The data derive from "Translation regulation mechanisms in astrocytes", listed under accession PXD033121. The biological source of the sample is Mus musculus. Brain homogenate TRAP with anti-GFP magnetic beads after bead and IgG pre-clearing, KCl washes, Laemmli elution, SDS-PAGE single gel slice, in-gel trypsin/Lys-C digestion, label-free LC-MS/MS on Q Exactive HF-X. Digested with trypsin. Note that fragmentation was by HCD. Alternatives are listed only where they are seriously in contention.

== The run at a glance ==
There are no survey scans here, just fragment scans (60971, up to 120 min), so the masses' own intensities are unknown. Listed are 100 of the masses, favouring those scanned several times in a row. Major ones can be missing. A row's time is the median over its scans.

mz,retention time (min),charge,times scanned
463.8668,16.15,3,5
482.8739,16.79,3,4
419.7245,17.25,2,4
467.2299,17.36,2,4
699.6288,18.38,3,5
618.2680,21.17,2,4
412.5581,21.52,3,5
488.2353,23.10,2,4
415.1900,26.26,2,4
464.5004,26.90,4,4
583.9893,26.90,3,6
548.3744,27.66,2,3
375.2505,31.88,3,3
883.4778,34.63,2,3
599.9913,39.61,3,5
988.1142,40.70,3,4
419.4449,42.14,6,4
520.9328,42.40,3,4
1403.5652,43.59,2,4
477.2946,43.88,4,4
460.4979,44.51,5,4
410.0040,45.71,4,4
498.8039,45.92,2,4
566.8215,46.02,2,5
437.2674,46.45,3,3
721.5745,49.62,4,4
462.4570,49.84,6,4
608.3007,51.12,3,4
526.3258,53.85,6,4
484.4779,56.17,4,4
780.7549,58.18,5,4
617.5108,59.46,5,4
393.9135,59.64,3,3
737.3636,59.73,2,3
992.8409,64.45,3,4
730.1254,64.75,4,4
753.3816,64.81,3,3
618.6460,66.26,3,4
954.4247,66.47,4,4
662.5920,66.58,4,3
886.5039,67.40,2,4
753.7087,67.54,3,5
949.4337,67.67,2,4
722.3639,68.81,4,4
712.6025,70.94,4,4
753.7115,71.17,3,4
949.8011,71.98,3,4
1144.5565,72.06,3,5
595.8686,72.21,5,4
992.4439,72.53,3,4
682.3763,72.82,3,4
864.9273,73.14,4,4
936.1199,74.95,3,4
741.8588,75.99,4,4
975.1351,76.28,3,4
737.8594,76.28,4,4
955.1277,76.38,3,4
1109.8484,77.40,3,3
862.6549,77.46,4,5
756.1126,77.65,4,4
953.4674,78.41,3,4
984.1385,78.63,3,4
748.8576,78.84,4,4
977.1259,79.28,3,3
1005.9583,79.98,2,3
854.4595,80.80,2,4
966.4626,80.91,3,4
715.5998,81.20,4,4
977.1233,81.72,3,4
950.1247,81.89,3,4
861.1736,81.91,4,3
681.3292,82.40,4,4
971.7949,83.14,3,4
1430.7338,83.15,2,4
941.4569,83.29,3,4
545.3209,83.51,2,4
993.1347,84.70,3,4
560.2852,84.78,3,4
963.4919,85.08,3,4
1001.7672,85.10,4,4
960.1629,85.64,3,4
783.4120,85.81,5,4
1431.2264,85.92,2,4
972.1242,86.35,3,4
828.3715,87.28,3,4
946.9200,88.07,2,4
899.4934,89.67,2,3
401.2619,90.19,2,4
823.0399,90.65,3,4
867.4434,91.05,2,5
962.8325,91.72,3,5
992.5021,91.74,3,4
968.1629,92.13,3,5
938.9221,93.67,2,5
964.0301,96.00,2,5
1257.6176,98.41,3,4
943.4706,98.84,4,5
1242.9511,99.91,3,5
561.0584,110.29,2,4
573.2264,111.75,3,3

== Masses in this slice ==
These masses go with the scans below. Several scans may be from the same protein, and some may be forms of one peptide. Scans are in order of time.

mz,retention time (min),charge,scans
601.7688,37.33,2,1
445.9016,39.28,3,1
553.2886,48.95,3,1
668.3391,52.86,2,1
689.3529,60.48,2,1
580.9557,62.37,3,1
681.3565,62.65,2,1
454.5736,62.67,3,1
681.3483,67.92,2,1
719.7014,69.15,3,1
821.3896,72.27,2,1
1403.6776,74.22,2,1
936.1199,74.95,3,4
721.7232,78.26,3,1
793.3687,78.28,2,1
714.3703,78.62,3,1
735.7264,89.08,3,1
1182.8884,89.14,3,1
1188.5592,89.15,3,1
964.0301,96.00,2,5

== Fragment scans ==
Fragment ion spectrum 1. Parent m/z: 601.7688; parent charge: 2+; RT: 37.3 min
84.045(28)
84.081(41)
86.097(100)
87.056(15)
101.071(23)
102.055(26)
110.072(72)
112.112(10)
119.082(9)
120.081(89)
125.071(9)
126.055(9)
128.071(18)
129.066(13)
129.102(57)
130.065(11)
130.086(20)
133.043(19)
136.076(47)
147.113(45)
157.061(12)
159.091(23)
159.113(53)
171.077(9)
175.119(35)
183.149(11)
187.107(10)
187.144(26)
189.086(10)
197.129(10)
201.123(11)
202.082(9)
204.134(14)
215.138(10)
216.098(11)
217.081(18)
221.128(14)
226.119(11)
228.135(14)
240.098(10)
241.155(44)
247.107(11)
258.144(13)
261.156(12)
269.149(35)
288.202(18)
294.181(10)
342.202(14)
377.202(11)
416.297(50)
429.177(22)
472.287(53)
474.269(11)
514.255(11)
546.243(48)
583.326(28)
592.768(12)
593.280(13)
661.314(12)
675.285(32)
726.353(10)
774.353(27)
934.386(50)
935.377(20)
Candidate: [+26.0157]-LEC[+57.0215]VEPNC[+57.0215]R, 0.80; or anything else, 0.20
Source protein: Large ribosomal subunit protein eL42 (Rpl36a, P83882), if the peptide is right
Fragment assignments:
m/z 84.045: immonium E-H2O
m/z 86.097: immonium L/I
m/z 87.056: immonium N
m/z 102.055: immonium E
m/z 112.112: a1
m/z 133.043: immonium C(cam)
m/z 175.119: y1
m/z 241.155: a2
m/z 269.149: b2
m/z 429.177: b3
m/z 546.243: y4
m/z 592.768: parent-H2O(2+)
m/z 675.285: y5
m/z 774.353: y6
m/z 934.386: y7

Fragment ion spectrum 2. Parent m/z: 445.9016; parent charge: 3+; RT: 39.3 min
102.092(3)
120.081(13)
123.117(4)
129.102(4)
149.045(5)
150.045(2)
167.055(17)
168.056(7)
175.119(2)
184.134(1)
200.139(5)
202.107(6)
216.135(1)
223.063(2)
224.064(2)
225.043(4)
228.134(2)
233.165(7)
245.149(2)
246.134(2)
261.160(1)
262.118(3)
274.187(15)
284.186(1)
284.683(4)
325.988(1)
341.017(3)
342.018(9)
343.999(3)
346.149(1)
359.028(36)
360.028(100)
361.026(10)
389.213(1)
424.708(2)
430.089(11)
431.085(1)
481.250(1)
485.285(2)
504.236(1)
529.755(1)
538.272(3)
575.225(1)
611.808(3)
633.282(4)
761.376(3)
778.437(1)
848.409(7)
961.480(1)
Candidate: LFNLSKEDDVR, 0.99
Source protein: Small ribosomal subunit protein eS6 (Rps6, P62754)
Fragment assignments:
m/z 120.081: immonium F
m/z 175.119: y1
m/z 233.165: a2
m/z 261.160: b2
m/z 274.187: y2
m/z 389.213: y3
m/z 424.708: y7(2+)
m/z 481.250: y8(2+)
m/z 504.236: y4
m/z 529.755: y9-NH3(2+)
m/z 538.272: y9(2+)
m/z 611.808: y10(2+)
m/z 633.282: y5
m/z 761.376: y6
m/z 848.409: y7

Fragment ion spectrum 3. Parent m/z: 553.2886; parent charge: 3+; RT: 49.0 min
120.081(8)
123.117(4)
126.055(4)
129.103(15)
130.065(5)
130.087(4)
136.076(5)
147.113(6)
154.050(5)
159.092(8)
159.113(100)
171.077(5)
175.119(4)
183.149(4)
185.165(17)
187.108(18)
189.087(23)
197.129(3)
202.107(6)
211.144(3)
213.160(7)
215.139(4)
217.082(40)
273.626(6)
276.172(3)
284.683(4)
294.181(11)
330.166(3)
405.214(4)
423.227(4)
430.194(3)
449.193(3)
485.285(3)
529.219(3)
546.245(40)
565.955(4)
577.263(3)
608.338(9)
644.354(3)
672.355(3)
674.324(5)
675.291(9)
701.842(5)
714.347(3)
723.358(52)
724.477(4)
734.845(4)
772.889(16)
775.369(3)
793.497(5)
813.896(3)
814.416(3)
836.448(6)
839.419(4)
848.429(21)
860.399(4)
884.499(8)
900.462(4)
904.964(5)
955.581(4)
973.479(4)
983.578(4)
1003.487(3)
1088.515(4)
Candidate: IVLRLEC[+57.0215]VEPNC[+57.0215]R, 0.99
Source protein: Large ribosomal subunit protein eL42 (Rpl36a, P83882)
Fragment assignments:
m/z 175.119: y1
m/z 185.165: a2
m/z 213.160: b2
m/z 273.626: y4(2+)
m/z 449.193: y3
m/z 529.219: y4-NH3
m/z 546.245: y4
m/z 675.291: y5
m/z 714.347: y11-H2O(2+)
m/z 723.358: y11(2+)
m/z 724.477: b6
m/z 772.889: y12(2+)
m/z 884.499: b7
m/z 955.581: a8
m/z 983.578: b8

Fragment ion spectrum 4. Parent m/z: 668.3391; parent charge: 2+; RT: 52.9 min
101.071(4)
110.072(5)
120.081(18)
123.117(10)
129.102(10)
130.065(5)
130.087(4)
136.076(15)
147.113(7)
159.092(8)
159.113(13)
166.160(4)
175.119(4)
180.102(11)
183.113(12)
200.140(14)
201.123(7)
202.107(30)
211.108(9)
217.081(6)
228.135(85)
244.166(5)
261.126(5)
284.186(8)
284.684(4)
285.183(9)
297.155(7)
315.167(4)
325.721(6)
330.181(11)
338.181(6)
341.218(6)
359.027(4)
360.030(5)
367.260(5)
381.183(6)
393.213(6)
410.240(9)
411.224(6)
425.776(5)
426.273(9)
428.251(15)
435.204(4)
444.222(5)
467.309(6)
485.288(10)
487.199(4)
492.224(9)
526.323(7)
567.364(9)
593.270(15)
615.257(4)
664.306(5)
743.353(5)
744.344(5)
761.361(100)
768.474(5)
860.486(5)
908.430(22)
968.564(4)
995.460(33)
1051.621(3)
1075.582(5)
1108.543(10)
Candidate: LNISFPATGC[+57.0215]QK, 0.99
Source protein: Small ribosomal subunit protein eS6 (Rps6, P62754)
Fragment assignments:
m/z 101.071: immonium Q
m/z 120.081: immonium F
m/z 129.102: y1-H2O
m/z 130.087: y1-NH3
m/z 147.113: y1
m/z 183.113: int. IS-H2O
m/z 200.140: a2
m/z 201.123: int. IS
m/z 211.108: b2-NH3
m/z 228.135: b2
m/z 297.155: int. NIS-H2O
m/z 315.167: int. NIS
m/z 341.218: b3
m/z 381.183: y7(2+)
m/z 410.240: b4-H2O
m/z 411.224: b4-NH3
m/z 428.251: b4
m/z 435.204: y3
m/z 487.199: int. PATGC[+57.0215]
m/z 492.224: y4
m/z 593.270: y5
m/z 615.257: int. PATGC[+57.0215]Q
m/z 664.306: y6
m/z 743.353: y7-H2O
m/z 761.361: y7
m/z 908.430: y8
m/z 995.460: y9
m/z 1108.543: y10

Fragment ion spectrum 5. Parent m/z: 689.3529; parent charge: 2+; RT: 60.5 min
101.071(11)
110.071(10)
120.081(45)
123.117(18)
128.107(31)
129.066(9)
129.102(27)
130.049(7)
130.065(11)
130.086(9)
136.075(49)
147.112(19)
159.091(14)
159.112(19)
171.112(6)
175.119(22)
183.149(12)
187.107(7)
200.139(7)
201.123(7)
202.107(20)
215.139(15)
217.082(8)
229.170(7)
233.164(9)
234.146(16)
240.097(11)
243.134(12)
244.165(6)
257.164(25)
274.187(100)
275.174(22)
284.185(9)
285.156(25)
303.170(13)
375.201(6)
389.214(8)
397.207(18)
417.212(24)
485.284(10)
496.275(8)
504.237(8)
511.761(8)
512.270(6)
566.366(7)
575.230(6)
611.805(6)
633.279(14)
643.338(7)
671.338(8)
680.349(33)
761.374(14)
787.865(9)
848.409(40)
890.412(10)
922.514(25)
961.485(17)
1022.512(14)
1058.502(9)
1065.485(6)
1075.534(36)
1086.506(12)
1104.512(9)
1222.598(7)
Against scan 2, this peptide measures about 42.01 Da heavier. The peaks in common include that scan's y1, y2, y3, y4, y5, y6, y7 and y10(2+). Shifted by that mass: scan 2's b2 to 303.170.
Candidate: [+42.0106]-LFNLSKEDDVR, 0.80; or anything else, 0.20
Source protein: Small ribosomal subunit protein eS6 (Rps6, P62754), if the peptide is right
Fragment assignments:
m/z 120.081: immonium F
m/z 128.107: a1
m/z 175.119: y1
m/z 201.123: int. LS
m/z 257.164: y2-NH3
m/z 274.187: y2
m/z 275.174: a2
m/z 285.156: b2-H2O
m/z 303.170: b2
m/z 375.201: int. FNL
m/z 389.214: y3
m/z 417.212: b3
m/z 504.237: y4
m/z 611.805: y10(2+)
m/z 633.279: y5
m/z 680.349: parent-H2O(2+)
m/z 761.374: y6
m/z 848.409: y7
m/z 961.485: y8
m/z 1058.502: y9-NH3
m/z 1075.534: y9
m/z 1086.506: b9-H2O
m/z 1104.512: b9
m/z 1222.598: y10

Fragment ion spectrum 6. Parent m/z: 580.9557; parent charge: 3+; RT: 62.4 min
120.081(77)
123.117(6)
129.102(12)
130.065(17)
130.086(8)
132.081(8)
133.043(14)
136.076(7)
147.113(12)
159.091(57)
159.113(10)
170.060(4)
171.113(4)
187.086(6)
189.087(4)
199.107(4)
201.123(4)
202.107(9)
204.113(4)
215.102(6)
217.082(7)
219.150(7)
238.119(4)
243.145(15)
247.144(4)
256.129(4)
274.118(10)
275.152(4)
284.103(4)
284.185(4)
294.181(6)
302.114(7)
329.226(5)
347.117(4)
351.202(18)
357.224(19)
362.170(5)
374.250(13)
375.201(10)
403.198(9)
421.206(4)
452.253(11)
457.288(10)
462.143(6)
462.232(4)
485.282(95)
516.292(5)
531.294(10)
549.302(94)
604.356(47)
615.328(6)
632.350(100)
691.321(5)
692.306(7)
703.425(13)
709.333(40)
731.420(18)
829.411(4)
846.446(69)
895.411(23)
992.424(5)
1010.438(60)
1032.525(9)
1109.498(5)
Candidate: RSIQFVDWC[+57.0215]PTGFK, 0.99
Source protein: Tubulin alpha-1B chain (Tuba1b, P05213) (or a close relative)
Fragment assignments:
m/z 120.081: immonium F
m/z 129.102: y1-H2O
m/z 130.086: y1-NH3
m/z 133.043: immonium C(cam)
m/z 147.113: y1
m/z 159.091: immonium W
m/z 171.113: int. PT-CO
m/z 199.107: int. PT
m/z 201.123: int. SI
m/z 215.102: int. VD
m/z 219.150: int. FV-CO
m/z 238.119: int. PTG-H2O
m/z 243.145: b4(2+)
m/z 247.144: int. FV
m/z 256.129: int. PTG
m/z 274.118: int. DW-CO
m/z 275.152: y5(2+)
m/z 294.181: y2
m/z 302.114: int. DW
m/z 329.226: a3
m/z 347.117: int. WC[+57.0215]
m/z 351.202: y3
m/z 357.224: b3
m/z 362.170: int. FVD
m/z 375.201: int. QFV
m/z 403.198: int. PTGF
m/z 452.253: y4
m/z 457.288: a4
m/z 462.143: int. DWC[+57.0215]
m/z 485.282: b4
m/z 531.294: y5-H2O
m/z 549.302: y5
m/z 604.356: a5
m/z 615.328: b5-NH3
m/z 632.350: b5
m/z 691.321: y6-H2O
m/z 692.306: y6-NH3
m/z 703.425: a6
m/z 709.333: y6
m/z 731.420: b6
m/z 846.446: b7
m/z 895.411: y7
m/z 992.424: y8-H2O
m/z 1010.438: y8
m/z 1032.525: b8
m/z 1109.498: y9

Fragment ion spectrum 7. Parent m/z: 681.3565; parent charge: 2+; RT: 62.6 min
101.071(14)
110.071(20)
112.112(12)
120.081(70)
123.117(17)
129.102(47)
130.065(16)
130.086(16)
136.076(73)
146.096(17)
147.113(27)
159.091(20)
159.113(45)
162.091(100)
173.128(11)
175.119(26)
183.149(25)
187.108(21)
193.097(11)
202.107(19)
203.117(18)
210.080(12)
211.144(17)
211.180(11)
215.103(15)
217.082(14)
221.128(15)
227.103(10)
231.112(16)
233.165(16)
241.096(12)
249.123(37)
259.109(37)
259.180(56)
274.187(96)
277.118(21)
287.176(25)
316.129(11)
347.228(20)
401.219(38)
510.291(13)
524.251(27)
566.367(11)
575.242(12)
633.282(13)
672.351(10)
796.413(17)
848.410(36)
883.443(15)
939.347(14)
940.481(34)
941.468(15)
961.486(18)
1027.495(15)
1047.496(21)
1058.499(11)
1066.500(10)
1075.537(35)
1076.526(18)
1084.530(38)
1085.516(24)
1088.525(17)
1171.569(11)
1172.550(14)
Against scan 2, this peptide measures about 26.02 Da heavier. The peaks in common include scan 2's y1, y2, y5 and y7. Moved by the same mass: scan 2's b2 to 287.176.
Candidate: [+26.0157]-LFNLSKEDDVR, 0.75; or anything else, 0.25
Source protein: Small ribosomal subunit protein eS6 (Rps6, P62754), if the peptide is right
Fragment assignments:
m/z 112.112: a1
m/z 120.081: immonium F
m/z 175.119: y1
m/z 259.180: a2
m/z 274.187: y2
m/z 287.176: b2
m/z 401.219: b3
m/z 633.282: y5
m/z 672.351: parent-H2O(2+)
m/z 848.410: y7
m/z 961.486: y8
m/z 1075.537: y9
m/z 1088.525: b9

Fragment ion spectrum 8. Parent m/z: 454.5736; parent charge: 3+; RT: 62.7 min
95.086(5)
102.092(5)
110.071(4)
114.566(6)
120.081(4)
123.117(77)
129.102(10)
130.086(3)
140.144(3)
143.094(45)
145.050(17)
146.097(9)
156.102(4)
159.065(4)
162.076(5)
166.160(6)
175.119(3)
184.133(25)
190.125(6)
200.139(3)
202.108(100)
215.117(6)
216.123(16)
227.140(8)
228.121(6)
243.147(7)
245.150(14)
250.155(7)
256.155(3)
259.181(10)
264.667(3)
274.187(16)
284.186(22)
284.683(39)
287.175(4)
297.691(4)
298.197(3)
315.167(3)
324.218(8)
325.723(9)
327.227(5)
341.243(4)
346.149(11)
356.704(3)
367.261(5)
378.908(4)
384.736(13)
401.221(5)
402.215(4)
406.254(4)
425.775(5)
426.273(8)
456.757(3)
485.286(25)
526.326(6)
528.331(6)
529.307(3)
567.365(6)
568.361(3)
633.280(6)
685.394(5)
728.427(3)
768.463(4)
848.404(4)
Candidate: [+26.0157]-LFNLSKEDDVR, 0.35; or anything else, 0.65
Source protein: Small ribosomal subunit protein eS6 (Rps6, P62754), if the peptide is right
Fragment assignments:
m/z 120.081: immonium F
m/z 175.119: y1
m/z 259.181: a2
m/z 274.187: y2
m/z 287.175: b2
m/z 356.704: b6-NH3(2+)
m/z 401.221: b3
m/z 633.280: y5
m/z 848.404: y7

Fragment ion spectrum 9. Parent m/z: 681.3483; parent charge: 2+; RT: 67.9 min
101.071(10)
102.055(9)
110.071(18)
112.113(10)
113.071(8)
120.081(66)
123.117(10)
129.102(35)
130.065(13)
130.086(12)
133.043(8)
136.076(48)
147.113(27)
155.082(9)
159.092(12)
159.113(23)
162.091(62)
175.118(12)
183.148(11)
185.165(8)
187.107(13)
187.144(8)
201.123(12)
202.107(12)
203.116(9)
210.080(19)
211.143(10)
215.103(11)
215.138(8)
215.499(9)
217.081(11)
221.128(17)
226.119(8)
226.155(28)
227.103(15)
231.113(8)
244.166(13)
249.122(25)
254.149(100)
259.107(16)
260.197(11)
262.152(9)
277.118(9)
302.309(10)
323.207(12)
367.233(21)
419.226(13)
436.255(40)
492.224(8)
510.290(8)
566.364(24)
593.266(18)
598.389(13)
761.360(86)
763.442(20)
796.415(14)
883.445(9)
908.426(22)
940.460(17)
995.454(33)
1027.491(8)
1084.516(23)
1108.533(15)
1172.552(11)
Relative to scan 4, this peptide measures about 26.02 Da heavier. Recurring here: scan 4's y1, y4, y5, y7, y8, y9 and y10. Moved by the same mass: scan 4's b2 to 254.149, b3 to 367.233.
Candidate: [+26.0157]-LNISFPATGC[+57.0215]QK, 0.85; or anything else, 0.15
Source protein: Small ribosomal subunit protein eS6 (Rps6, P62754)
Fragment assignments:
m/z 101.071: immonium Q
m/z 112.113: a1
m/z 120.081: immonium F
m/z 129.102: y1-H2O
m/z 130.086: y1-NH3
m/z 133.043: immonium C(cam)
m/z 147.113: y1
m/z 226.155: a2
m/z 254.149: b2
m/z 367.233: b3
m/z 436.255: b4-H2O
m/z 492.224: y4
m/z 593.266: y5
m/z 761.360: y7
m/z 908.426: y8
m/z 995.454: y9
m/z 1108.533: y10

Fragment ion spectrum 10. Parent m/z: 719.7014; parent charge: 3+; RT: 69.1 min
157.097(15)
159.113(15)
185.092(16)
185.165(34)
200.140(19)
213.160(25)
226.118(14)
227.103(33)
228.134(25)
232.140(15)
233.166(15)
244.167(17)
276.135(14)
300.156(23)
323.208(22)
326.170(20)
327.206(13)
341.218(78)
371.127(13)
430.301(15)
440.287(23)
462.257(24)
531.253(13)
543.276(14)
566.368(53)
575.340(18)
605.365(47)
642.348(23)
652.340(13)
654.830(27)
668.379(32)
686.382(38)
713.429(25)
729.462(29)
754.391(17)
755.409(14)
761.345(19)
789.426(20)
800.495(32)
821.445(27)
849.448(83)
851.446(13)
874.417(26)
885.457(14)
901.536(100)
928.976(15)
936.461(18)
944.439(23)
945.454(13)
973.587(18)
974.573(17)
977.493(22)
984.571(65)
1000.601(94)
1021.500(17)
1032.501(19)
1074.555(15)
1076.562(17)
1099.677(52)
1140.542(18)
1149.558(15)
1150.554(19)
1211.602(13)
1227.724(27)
Candidate: VRTDITYPAGFM[+15.9949]DVISIDK, 0.99
Source protein: Small ribosomal subunit protein eS4 (Rps4x, P62702)
Fragment assignments:
m/z 462.257: y4
m/z 575.340: y5
m/z 654.830: y12(2+)
m/z 668.379: b6-H2O
m/z 686.382: b6
m/z 789.426: y7
m/z 821.445: a7
m/z 849.448: b7
m/z 936.461: y8
m/z 1074.555: b10
m/z 1076.562: y10-CH4SO
m/z 1140.542: y10
m/z 1211.602: y11
Probably mixed in: IVQVVTAEAVAVLK/2 at m/z 720.45, with b2 213.160, b3 341.218, y4 430.301, b4 440.287, y9 901.536, y10 1000.601, y11 1099.677, y12 1227.724

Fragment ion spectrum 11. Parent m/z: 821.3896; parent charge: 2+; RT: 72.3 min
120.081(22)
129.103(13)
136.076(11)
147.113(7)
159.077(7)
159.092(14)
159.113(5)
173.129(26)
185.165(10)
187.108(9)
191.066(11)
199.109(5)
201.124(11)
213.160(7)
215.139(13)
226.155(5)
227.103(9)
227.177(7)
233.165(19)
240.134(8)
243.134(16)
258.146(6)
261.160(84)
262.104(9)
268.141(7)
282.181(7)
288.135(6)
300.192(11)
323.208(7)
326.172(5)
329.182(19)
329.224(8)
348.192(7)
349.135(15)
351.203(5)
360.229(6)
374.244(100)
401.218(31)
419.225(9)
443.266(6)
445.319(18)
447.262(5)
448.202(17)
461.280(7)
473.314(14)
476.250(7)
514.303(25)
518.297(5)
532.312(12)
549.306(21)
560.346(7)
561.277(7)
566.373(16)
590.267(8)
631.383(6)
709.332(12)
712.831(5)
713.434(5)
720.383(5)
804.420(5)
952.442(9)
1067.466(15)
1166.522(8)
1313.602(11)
Against scan 6, the neutral mass is about 99.08 Da lighter. Shared peaks include that scan's y1, y3, y5 and y6.
Candidate: SIQFVD[+57.0215]WC[+57.0215]PTGFK, 0.55; or anything else, 0.45
Source protein: Tubulin alpha-1B chain (Tuba1b, P05213) (or a close relative), if the peptide is right
Fragment assignments:
m/z 120.081: immonium F
m/z 129.103: y1-H2O
m/z 147.113: y1
m/z 159.092: immonium W
m/z 173.129: a2
m/z 201.124: b2
m/z 329.182: b3
m/z 351.203: y3
m/z 476.250: b4
m/z 549.306: y5
m/z 709.332: y6
m/z 712.831: y11-NH3(2+)
m/z 1067.466: y8
m/z 1166.522: y9
m/z 1313.602: y10

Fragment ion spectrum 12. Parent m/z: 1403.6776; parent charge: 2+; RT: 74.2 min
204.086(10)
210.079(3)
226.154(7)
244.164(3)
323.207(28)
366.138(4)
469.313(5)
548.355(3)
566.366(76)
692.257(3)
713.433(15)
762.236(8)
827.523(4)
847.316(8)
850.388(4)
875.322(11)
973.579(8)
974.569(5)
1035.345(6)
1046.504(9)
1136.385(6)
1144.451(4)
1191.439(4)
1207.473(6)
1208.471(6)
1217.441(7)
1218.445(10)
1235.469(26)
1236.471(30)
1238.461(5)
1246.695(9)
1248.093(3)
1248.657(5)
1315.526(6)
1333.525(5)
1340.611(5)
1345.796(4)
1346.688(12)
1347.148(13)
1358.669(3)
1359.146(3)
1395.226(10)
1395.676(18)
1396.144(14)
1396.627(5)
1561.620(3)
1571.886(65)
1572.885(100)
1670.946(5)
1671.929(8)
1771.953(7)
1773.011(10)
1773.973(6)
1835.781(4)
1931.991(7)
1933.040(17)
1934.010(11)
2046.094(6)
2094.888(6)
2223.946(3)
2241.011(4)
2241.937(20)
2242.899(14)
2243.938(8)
Candidate: GPPC[+57.0215]PPC[+57.0215]PAPEFEGGPSVFLFPPKPK, 0.60; or anything else, 0.40
Source protein: Anti-dectin-1 15E2 heavy chain (A0A097PUH2), if the peptide is right
Fragment assignments:
m/z 226.154: y2-H2O
m/z 244.164: y2
m/z 469.313: y4
m/z 566.366: y5
m/z 713.433: y6
m/z 973.579: y8
m/z 2241.011: b21

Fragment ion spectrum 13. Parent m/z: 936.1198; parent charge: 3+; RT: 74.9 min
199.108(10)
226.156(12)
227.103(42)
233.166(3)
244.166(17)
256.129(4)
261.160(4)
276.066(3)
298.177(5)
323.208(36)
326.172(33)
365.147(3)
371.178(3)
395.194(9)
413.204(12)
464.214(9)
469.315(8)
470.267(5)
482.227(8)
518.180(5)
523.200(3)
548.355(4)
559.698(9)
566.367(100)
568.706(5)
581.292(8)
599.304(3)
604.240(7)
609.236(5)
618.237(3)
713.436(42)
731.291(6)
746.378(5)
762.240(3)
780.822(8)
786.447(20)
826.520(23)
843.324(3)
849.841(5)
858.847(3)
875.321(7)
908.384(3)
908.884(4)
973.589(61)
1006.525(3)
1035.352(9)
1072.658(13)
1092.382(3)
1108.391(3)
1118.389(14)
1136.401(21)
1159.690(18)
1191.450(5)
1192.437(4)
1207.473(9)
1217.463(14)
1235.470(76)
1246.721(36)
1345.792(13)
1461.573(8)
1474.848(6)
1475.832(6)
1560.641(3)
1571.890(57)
Candidate: GPPC[+57.0215]PPC[+57.0215]PAPEFEGGPSVFLFPPKPK, 0.90
Source protein: Anti-dectin-1 15E2 heavy chain (A0A097PUH2)
Fragment assignments:
m/z 226.156: y2-H2O
m/z 244.166: y2
m/z 323.208: int. PPK
m/z 395.194: int. PAPE
m/z 469.315: y4
m/z 566.367: y5
m/z 713.436: y6
m/z 826.520: y7
m/z 973.589: y8
m/z 1072.658: y9
m/z 1159.690: y10

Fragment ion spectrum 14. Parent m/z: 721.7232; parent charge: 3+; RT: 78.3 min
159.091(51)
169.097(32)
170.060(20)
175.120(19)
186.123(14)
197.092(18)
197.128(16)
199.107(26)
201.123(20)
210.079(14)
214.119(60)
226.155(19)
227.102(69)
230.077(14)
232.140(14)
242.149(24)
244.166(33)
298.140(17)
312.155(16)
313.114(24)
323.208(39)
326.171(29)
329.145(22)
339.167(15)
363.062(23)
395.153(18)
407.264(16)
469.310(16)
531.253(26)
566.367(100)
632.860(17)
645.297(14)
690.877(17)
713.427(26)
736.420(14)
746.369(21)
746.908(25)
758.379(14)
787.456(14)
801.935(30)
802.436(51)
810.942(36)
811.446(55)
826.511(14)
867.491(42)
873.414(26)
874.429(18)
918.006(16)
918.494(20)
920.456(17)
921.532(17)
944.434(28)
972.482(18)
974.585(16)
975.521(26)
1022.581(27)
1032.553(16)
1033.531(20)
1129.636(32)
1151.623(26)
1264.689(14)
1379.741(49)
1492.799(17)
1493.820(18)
Candidate: VNDTIQIDLETGKITDFIK, 0.99
Source protein: Small ribosomal subunit protein eS4 (Rps4x, P62702)
Fragment assignments:
m/z 186.123: a2
m/z 197.092: b2-NH3
m/z 214.119: b2
m/z 329.145: b3
m/z 407.264: y3
m/z 632.860: y11(2+)
m/z 736.420: y6
m/z 746.908: y13(2+)
m/z 801.935: y14-H2O(2+)
m/z 802.436: y14-NH3(2+)
m/z 810.942: y14(2+)
m/z 811.446: y14(2+) iso1
m/z 867.491: y15(2+)
m/z 918.006: y16(2+)
m/z 921.532: y8
m/z 975.521: y17(2+)
m/z 1022.581: y9
m/z 1032.553: y18(2+)
m/z 1151.623: y10
m/z 1379.741: y12
m/z 1492.799: y13

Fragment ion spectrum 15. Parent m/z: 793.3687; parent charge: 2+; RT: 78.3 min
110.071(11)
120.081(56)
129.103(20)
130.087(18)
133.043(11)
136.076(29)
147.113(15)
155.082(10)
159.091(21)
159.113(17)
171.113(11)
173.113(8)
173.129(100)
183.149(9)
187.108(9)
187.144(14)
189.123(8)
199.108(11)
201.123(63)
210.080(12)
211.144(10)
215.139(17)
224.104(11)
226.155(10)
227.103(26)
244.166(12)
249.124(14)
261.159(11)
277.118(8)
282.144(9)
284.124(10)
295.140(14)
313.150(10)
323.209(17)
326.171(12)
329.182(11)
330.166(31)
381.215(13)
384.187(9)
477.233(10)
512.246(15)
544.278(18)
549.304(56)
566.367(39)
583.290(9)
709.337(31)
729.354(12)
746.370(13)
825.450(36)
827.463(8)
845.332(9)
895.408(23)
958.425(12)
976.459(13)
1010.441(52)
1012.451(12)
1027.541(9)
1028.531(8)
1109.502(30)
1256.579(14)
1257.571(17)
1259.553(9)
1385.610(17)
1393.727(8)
Compared with scan 6, this peptide measures about 155.12 Da lighter. The peaks in common include scan 6's y1, y5, y6, y7, y8 and y9. Shifted by that mass: scan 6's b4 to 330.166 (b3 here), b5 to 477.233 (b4 here).
Candidate: SIQ[+0.9840]FVDWC[+57.0215]PTGFK, 0.99
Source protein: Tubulin alpha-1B chain (Tuba1b, P05213) (or a close relative)
Fragment assignments:
m/z 120.081: immonium F
m/z 129.103: y1-H2O
m/z 130.087: y1-NH3
m/z 133.043: immonium C(cam)
m/z 147.113: y1
m/z 159.091: immonium W
m/z 171.113: int. PT-CO
m/z 173.129: a2
m/z 199.108: int. PT
m/z 201.123: b2
m/z 249.124: int. Q[+0.9840]F-CO
m/z 277.118: int. Q[+0.9840]F
m/z 330.166: b3
m/z 477.233: b4
m/z 549.304: y5
m/z 709.337: y6
m/z 895.408: y7
m/z 1010.441: y8
m/z 1109.502: y9
m/z 1256.579: y10
m/z 1385.610: y11

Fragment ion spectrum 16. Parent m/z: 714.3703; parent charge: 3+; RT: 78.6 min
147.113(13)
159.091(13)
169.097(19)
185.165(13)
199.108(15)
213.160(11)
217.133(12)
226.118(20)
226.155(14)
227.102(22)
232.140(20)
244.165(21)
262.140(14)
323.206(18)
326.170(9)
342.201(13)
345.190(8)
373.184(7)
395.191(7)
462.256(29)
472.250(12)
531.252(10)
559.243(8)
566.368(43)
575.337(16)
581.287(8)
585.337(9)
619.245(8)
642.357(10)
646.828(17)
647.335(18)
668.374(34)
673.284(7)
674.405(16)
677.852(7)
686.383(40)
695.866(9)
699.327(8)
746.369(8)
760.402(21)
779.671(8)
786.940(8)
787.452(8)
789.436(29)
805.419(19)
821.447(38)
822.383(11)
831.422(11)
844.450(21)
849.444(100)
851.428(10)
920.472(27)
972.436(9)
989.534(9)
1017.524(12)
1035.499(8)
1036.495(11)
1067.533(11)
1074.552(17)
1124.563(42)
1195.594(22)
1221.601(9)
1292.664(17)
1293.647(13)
Against scan 10, the neutral mass is about 15.99 Da lighter. Recurring here: scan 10's b6, b7, b10, y4, y5 and y7. Moved by the same mass, divided by the ion's charge: that scan's y8 to 920.472, y10 to 1124.563, y11 to 1195.594, y12(2+) to 646.828.
Candidate: VRTDITYPAGFMDVISIDK, 0.99
Source protein: Small ribosomal subunit protein eS4 (Rps4x, P62702)
Fragment assignments:
m/z 147.113: y1
m/z 169.097: int. PA
m/z 185.165: int. VI-CO
m/z 213.160: int. VI
m/z 226.118: int. PAG
m/z 262.140: y2
m/z 373.184: int. RTD
m/z 462.256: y4
m/z 472.250: b4
m/z 575.337: y5
m/z 585.337: b5
m/z 646.828: y12(2+)
m/z 647.335: y12(2+) iso1
m/z 668.374: b6-H2O
m/z 674.405: y6
m/z 686.383: b6
m/z 789.436: y7
m/z 821.447: a7
m/z 831.422: b7-H2O
m/z 849.444: b7
m/z 920.472: y8
m/z 989.534: a9
m/z 1017.524: b9
m/z 1067.533: y9
m/z 1074.552: b10
m/z 1124.563: y10
m/z 1195.594: y11
m/z 1292.664: y12

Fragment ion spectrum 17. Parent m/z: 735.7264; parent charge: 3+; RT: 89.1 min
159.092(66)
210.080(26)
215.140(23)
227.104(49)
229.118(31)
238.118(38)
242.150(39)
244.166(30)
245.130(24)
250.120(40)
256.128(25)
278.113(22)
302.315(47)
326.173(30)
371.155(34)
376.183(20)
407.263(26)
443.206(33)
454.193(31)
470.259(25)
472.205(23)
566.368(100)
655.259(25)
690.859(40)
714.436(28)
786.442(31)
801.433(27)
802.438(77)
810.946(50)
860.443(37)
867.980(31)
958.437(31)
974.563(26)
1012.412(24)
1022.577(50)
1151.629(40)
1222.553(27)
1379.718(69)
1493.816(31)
Candidate: [+42.0106]-VNDTIQIDLETGKITDFIK, 0.35; or anything else, 0.65
Source protein: Small ribosomal subunit protein eS4 (Rps4x, P62702), if the peptide is right
Fragment assignments:
m/z 238.118: b2-H2O
m/z 256.128: b2
m/z 371.155: b3
m/z 376.183: int. DFI
m/z 407.263: y3
m/z 454.193: b4-H2O
m/z 470.259: int. IQID
m/z 472.205: b4
m/z 802.438: y14-NH3(2+)
m/z 810.946: y14(2+)
m/z 1022.577: y9
m/z 1151.629: y10
m/z 1379.718: y12

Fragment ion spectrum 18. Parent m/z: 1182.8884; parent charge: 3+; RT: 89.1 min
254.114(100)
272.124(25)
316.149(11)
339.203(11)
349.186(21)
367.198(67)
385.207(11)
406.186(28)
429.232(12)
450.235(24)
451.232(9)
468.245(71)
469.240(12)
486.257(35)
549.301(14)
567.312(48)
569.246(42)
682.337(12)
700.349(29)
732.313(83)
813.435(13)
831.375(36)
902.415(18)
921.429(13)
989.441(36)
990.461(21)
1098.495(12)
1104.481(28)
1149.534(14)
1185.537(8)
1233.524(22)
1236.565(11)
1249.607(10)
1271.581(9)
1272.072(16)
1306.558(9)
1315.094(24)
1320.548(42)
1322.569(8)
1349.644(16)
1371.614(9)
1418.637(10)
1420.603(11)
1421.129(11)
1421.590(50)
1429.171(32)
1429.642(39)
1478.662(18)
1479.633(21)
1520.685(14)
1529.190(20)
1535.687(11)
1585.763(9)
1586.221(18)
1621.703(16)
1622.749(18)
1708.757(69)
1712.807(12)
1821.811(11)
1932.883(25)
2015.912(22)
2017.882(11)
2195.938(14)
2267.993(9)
Candidate: DKATLTADKSSSTASMQLSSLTSEDSAVYYC[+57.0215]AR picked at isotope +2, 0.90
Source protein: Anti-dectin-1 15E2 heavy chain (A0A097PUH2)
Fragment assignments:
m/z 406.186: y3
m/z 569.246: y4
m/z 732.313: y5
m/z 831.375: y6
m/z 902.415: y7
m/z 989.441: y8
m/z 1104.481: y9
m/z 1233.524: y10
m/z 1320.548: y11
m/z 1421.590: y12
m/z 1621.703: y14
m/z 1708.757: y15
m/z 1821.811: y16
m/z 1932.883: y17-NH3

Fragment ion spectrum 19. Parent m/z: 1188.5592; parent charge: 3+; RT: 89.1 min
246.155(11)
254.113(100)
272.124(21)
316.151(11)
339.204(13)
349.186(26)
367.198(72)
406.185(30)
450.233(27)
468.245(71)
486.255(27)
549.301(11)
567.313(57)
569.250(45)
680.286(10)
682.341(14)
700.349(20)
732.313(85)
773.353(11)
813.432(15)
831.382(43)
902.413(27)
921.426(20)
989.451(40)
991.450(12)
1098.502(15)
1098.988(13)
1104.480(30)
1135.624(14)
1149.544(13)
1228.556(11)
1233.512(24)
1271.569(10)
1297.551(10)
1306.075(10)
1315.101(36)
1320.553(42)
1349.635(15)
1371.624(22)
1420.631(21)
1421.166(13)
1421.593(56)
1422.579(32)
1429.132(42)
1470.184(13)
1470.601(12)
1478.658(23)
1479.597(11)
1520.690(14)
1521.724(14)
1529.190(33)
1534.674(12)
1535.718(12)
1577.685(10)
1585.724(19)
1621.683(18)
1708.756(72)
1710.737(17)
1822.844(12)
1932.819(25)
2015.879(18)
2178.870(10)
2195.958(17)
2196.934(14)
Candidate: GKATLTVDTSSSTAYMQLSSLTSEDSAVYYC[+57.0215]AR, 0.80; or GKATLTADKSSSTAYMELSSLTSEDSAVYYC[+57.0215]AR, 0.10
Fragment assignments, taking the likeliest candidate:
m/z 246.155: y2
m/z 316.151: int. TVD
m/z 406.185: y3
m/z 569.250: y4
m/z 732.313: y5
m/z 831.382: y6
m/z 902.413: y7
m/z 989.451: y8
m/z 1104.480: y9
m/z 1233.512: y10
m/z 1320.553: y11
m/z 1421.593: y12
m/z 1534.674: y13
m/z 1708.756: y15

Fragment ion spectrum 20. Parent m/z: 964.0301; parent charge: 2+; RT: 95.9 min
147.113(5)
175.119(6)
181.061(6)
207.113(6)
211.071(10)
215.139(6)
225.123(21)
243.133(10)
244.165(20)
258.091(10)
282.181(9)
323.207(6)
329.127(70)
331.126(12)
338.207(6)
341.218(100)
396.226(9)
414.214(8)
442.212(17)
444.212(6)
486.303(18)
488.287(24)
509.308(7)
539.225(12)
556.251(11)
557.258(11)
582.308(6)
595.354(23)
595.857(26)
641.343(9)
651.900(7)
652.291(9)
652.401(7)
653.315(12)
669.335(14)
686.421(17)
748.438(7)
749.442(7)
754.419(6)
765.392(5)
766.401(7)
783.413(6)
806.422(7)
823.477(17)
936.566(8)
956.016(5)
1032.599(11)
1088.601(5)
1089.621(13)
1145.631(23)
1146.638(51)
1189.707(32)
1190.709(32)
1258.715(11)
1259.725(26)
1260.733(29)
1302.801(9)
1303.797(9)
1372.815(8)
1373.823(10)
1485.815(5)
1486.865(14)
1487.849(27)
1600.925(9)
Candidate: C[+57.0215]PALNLLGGPSVFIFPPK, 0.75; or anything else, 0.25
Fragment assignments:
m/z 147.113: y1
m/z 244.165: y2
m/z 258.091: b2
m/z 282.181: int. PAL
m/z 323.207: y3-H2O
m/z 329.127: b3
m/z 341.218: y3
m/z 396.226: int. PALN
m/z 414.214: a4
m/z 442.212: b4
m/z 488.287: y4
m/z 509.308: int. PALNL
m/z 539.225: b5-NH3
m/z 556.251: b5
m/z 641.343: a6
m/z 669.335: b6
m/z 748.438: y6
m/z 765.392: b7-NH3
m/z 1088.601: y10
m/z 1145.631: y11
m/z 1258.715: y12

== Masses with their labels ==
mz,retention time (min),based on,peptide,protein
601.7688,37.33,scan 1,[+26.0157]-LEC[+57.0215]VEPNC[+57.0215]R (uncertain),"Rpl36a, if the peptide is right"
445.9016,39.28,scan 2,LFNLSKEDDVR,Rps6
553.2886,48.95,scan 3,IVLRLEC[+57.0215]VEPNC[+57.0215]R,Rpl36a
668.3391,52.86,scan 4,LNISFPATGC[+57.0215]QK,Rps6
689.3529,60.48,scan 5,[+42.0106]-LFNLSKEDDVR (uncertain),"Rps6, if the peptide is right"
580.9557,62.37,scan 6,RSIQFVDWC[+57.0215]PTGFK,Tuba1b (or a close relative)
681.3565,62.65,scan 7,[+26.0157]-LFNLSKEDDVR (uncertain),"Rps6, if the peptide is right"
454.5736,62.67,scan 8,[+26.0157]-LFNLSKEDDVR (only a guess),"Rps6, if the peptide is right"
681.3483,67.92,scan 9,[+26.0157]-LNISFPATGC[+57.0215]QK,Rps6
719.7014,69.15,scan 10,VRTDITYPAGFM[+15.9949]DVISIDK,Rps4x
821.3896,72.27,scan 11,SIQFVD[+57.0215]WC[+57.0215]PTGFK (uncertain),"Tuba1b (or a close relative), if the peptide is right"
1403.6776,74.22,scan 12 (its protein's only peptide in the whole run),GPPC[+57.0215]PPC[+57.0215]PAPEFEGGPSVFLFPPKPK (uncertain),"Anti-dectin-1 15E2 heavy chain (A0A097PUH2), if the peptide is right (rests on one peptide)"
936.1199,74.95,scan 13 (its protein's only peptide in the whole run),GPPC[+57.0215]PPC[+57.0215]PAPEFEGGPSVFLFPPKPK,Anti-dectin-1 15E2 heavy chain (A0A097PUH2) (rests on one peptide)
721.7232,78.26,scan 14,VNDTIQIDLETGKITDFIK,Rps4x
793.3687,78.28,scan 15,SIQ[+0.9840]FVDWC[+57.0215]PTGFK,Tuba1b (or a close relative)
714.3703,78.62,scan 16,VRTDITYPAGFMDVISIDK,Rps4x
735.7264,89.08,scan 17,[+42.0106]-VNDTIQIDLETGKITDFIK (only a guess),"Rps4x, if the peptide is right"
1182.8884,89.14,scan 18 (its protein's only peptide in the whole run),DKATLTADKSSSTASMQLSSLTSEDSAVYYC[+57.0215]AR picked at isotope +2,Anti-dectin-1 15E2 heavy chain (A0A097PUH2) (rests on one peptide)
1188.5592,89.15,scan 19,GKATLTVDTSSSTAYMQLSSLTSEDSAVYYC[+57.0215]AR (uncertain),-
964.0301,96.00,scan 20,C[+57.0215]PALNLLGGPSVFIFPPK (uncertain),-

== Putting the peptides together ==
- Scans 2, 4 and 9: 2 peptides of Small ribosomal subunit protein eS6 (Rps6, P62754). These scans cover residues 3-14 and 144-154 of its 249 residues. Scans 5, 7 and 8 may belong here too.
- Scans 6 and 15: 2 peptides of Tubulin alpha-1B chain (Tuba1b, P05213). These scans cover residues 339-352 of its 451 residues. Each could also come from a close relative. Scan 11 may belong here too.
- Scans 10, 14 and 16: 2 peptides of Small ribosomal subunit protein eS4 (Rps4x, P62702). These scans cover residues 76-94 and 156-174 of its 263 residues. Scan 17 may belong here too.
- Scans 13 and 18: 2 peptides of Anti-dectin-1 15E2 heavy chain (A0A097PUH2). These scans cover residues 85-117 and 243-268 of its 469 residues. Scan 12 may belong here too.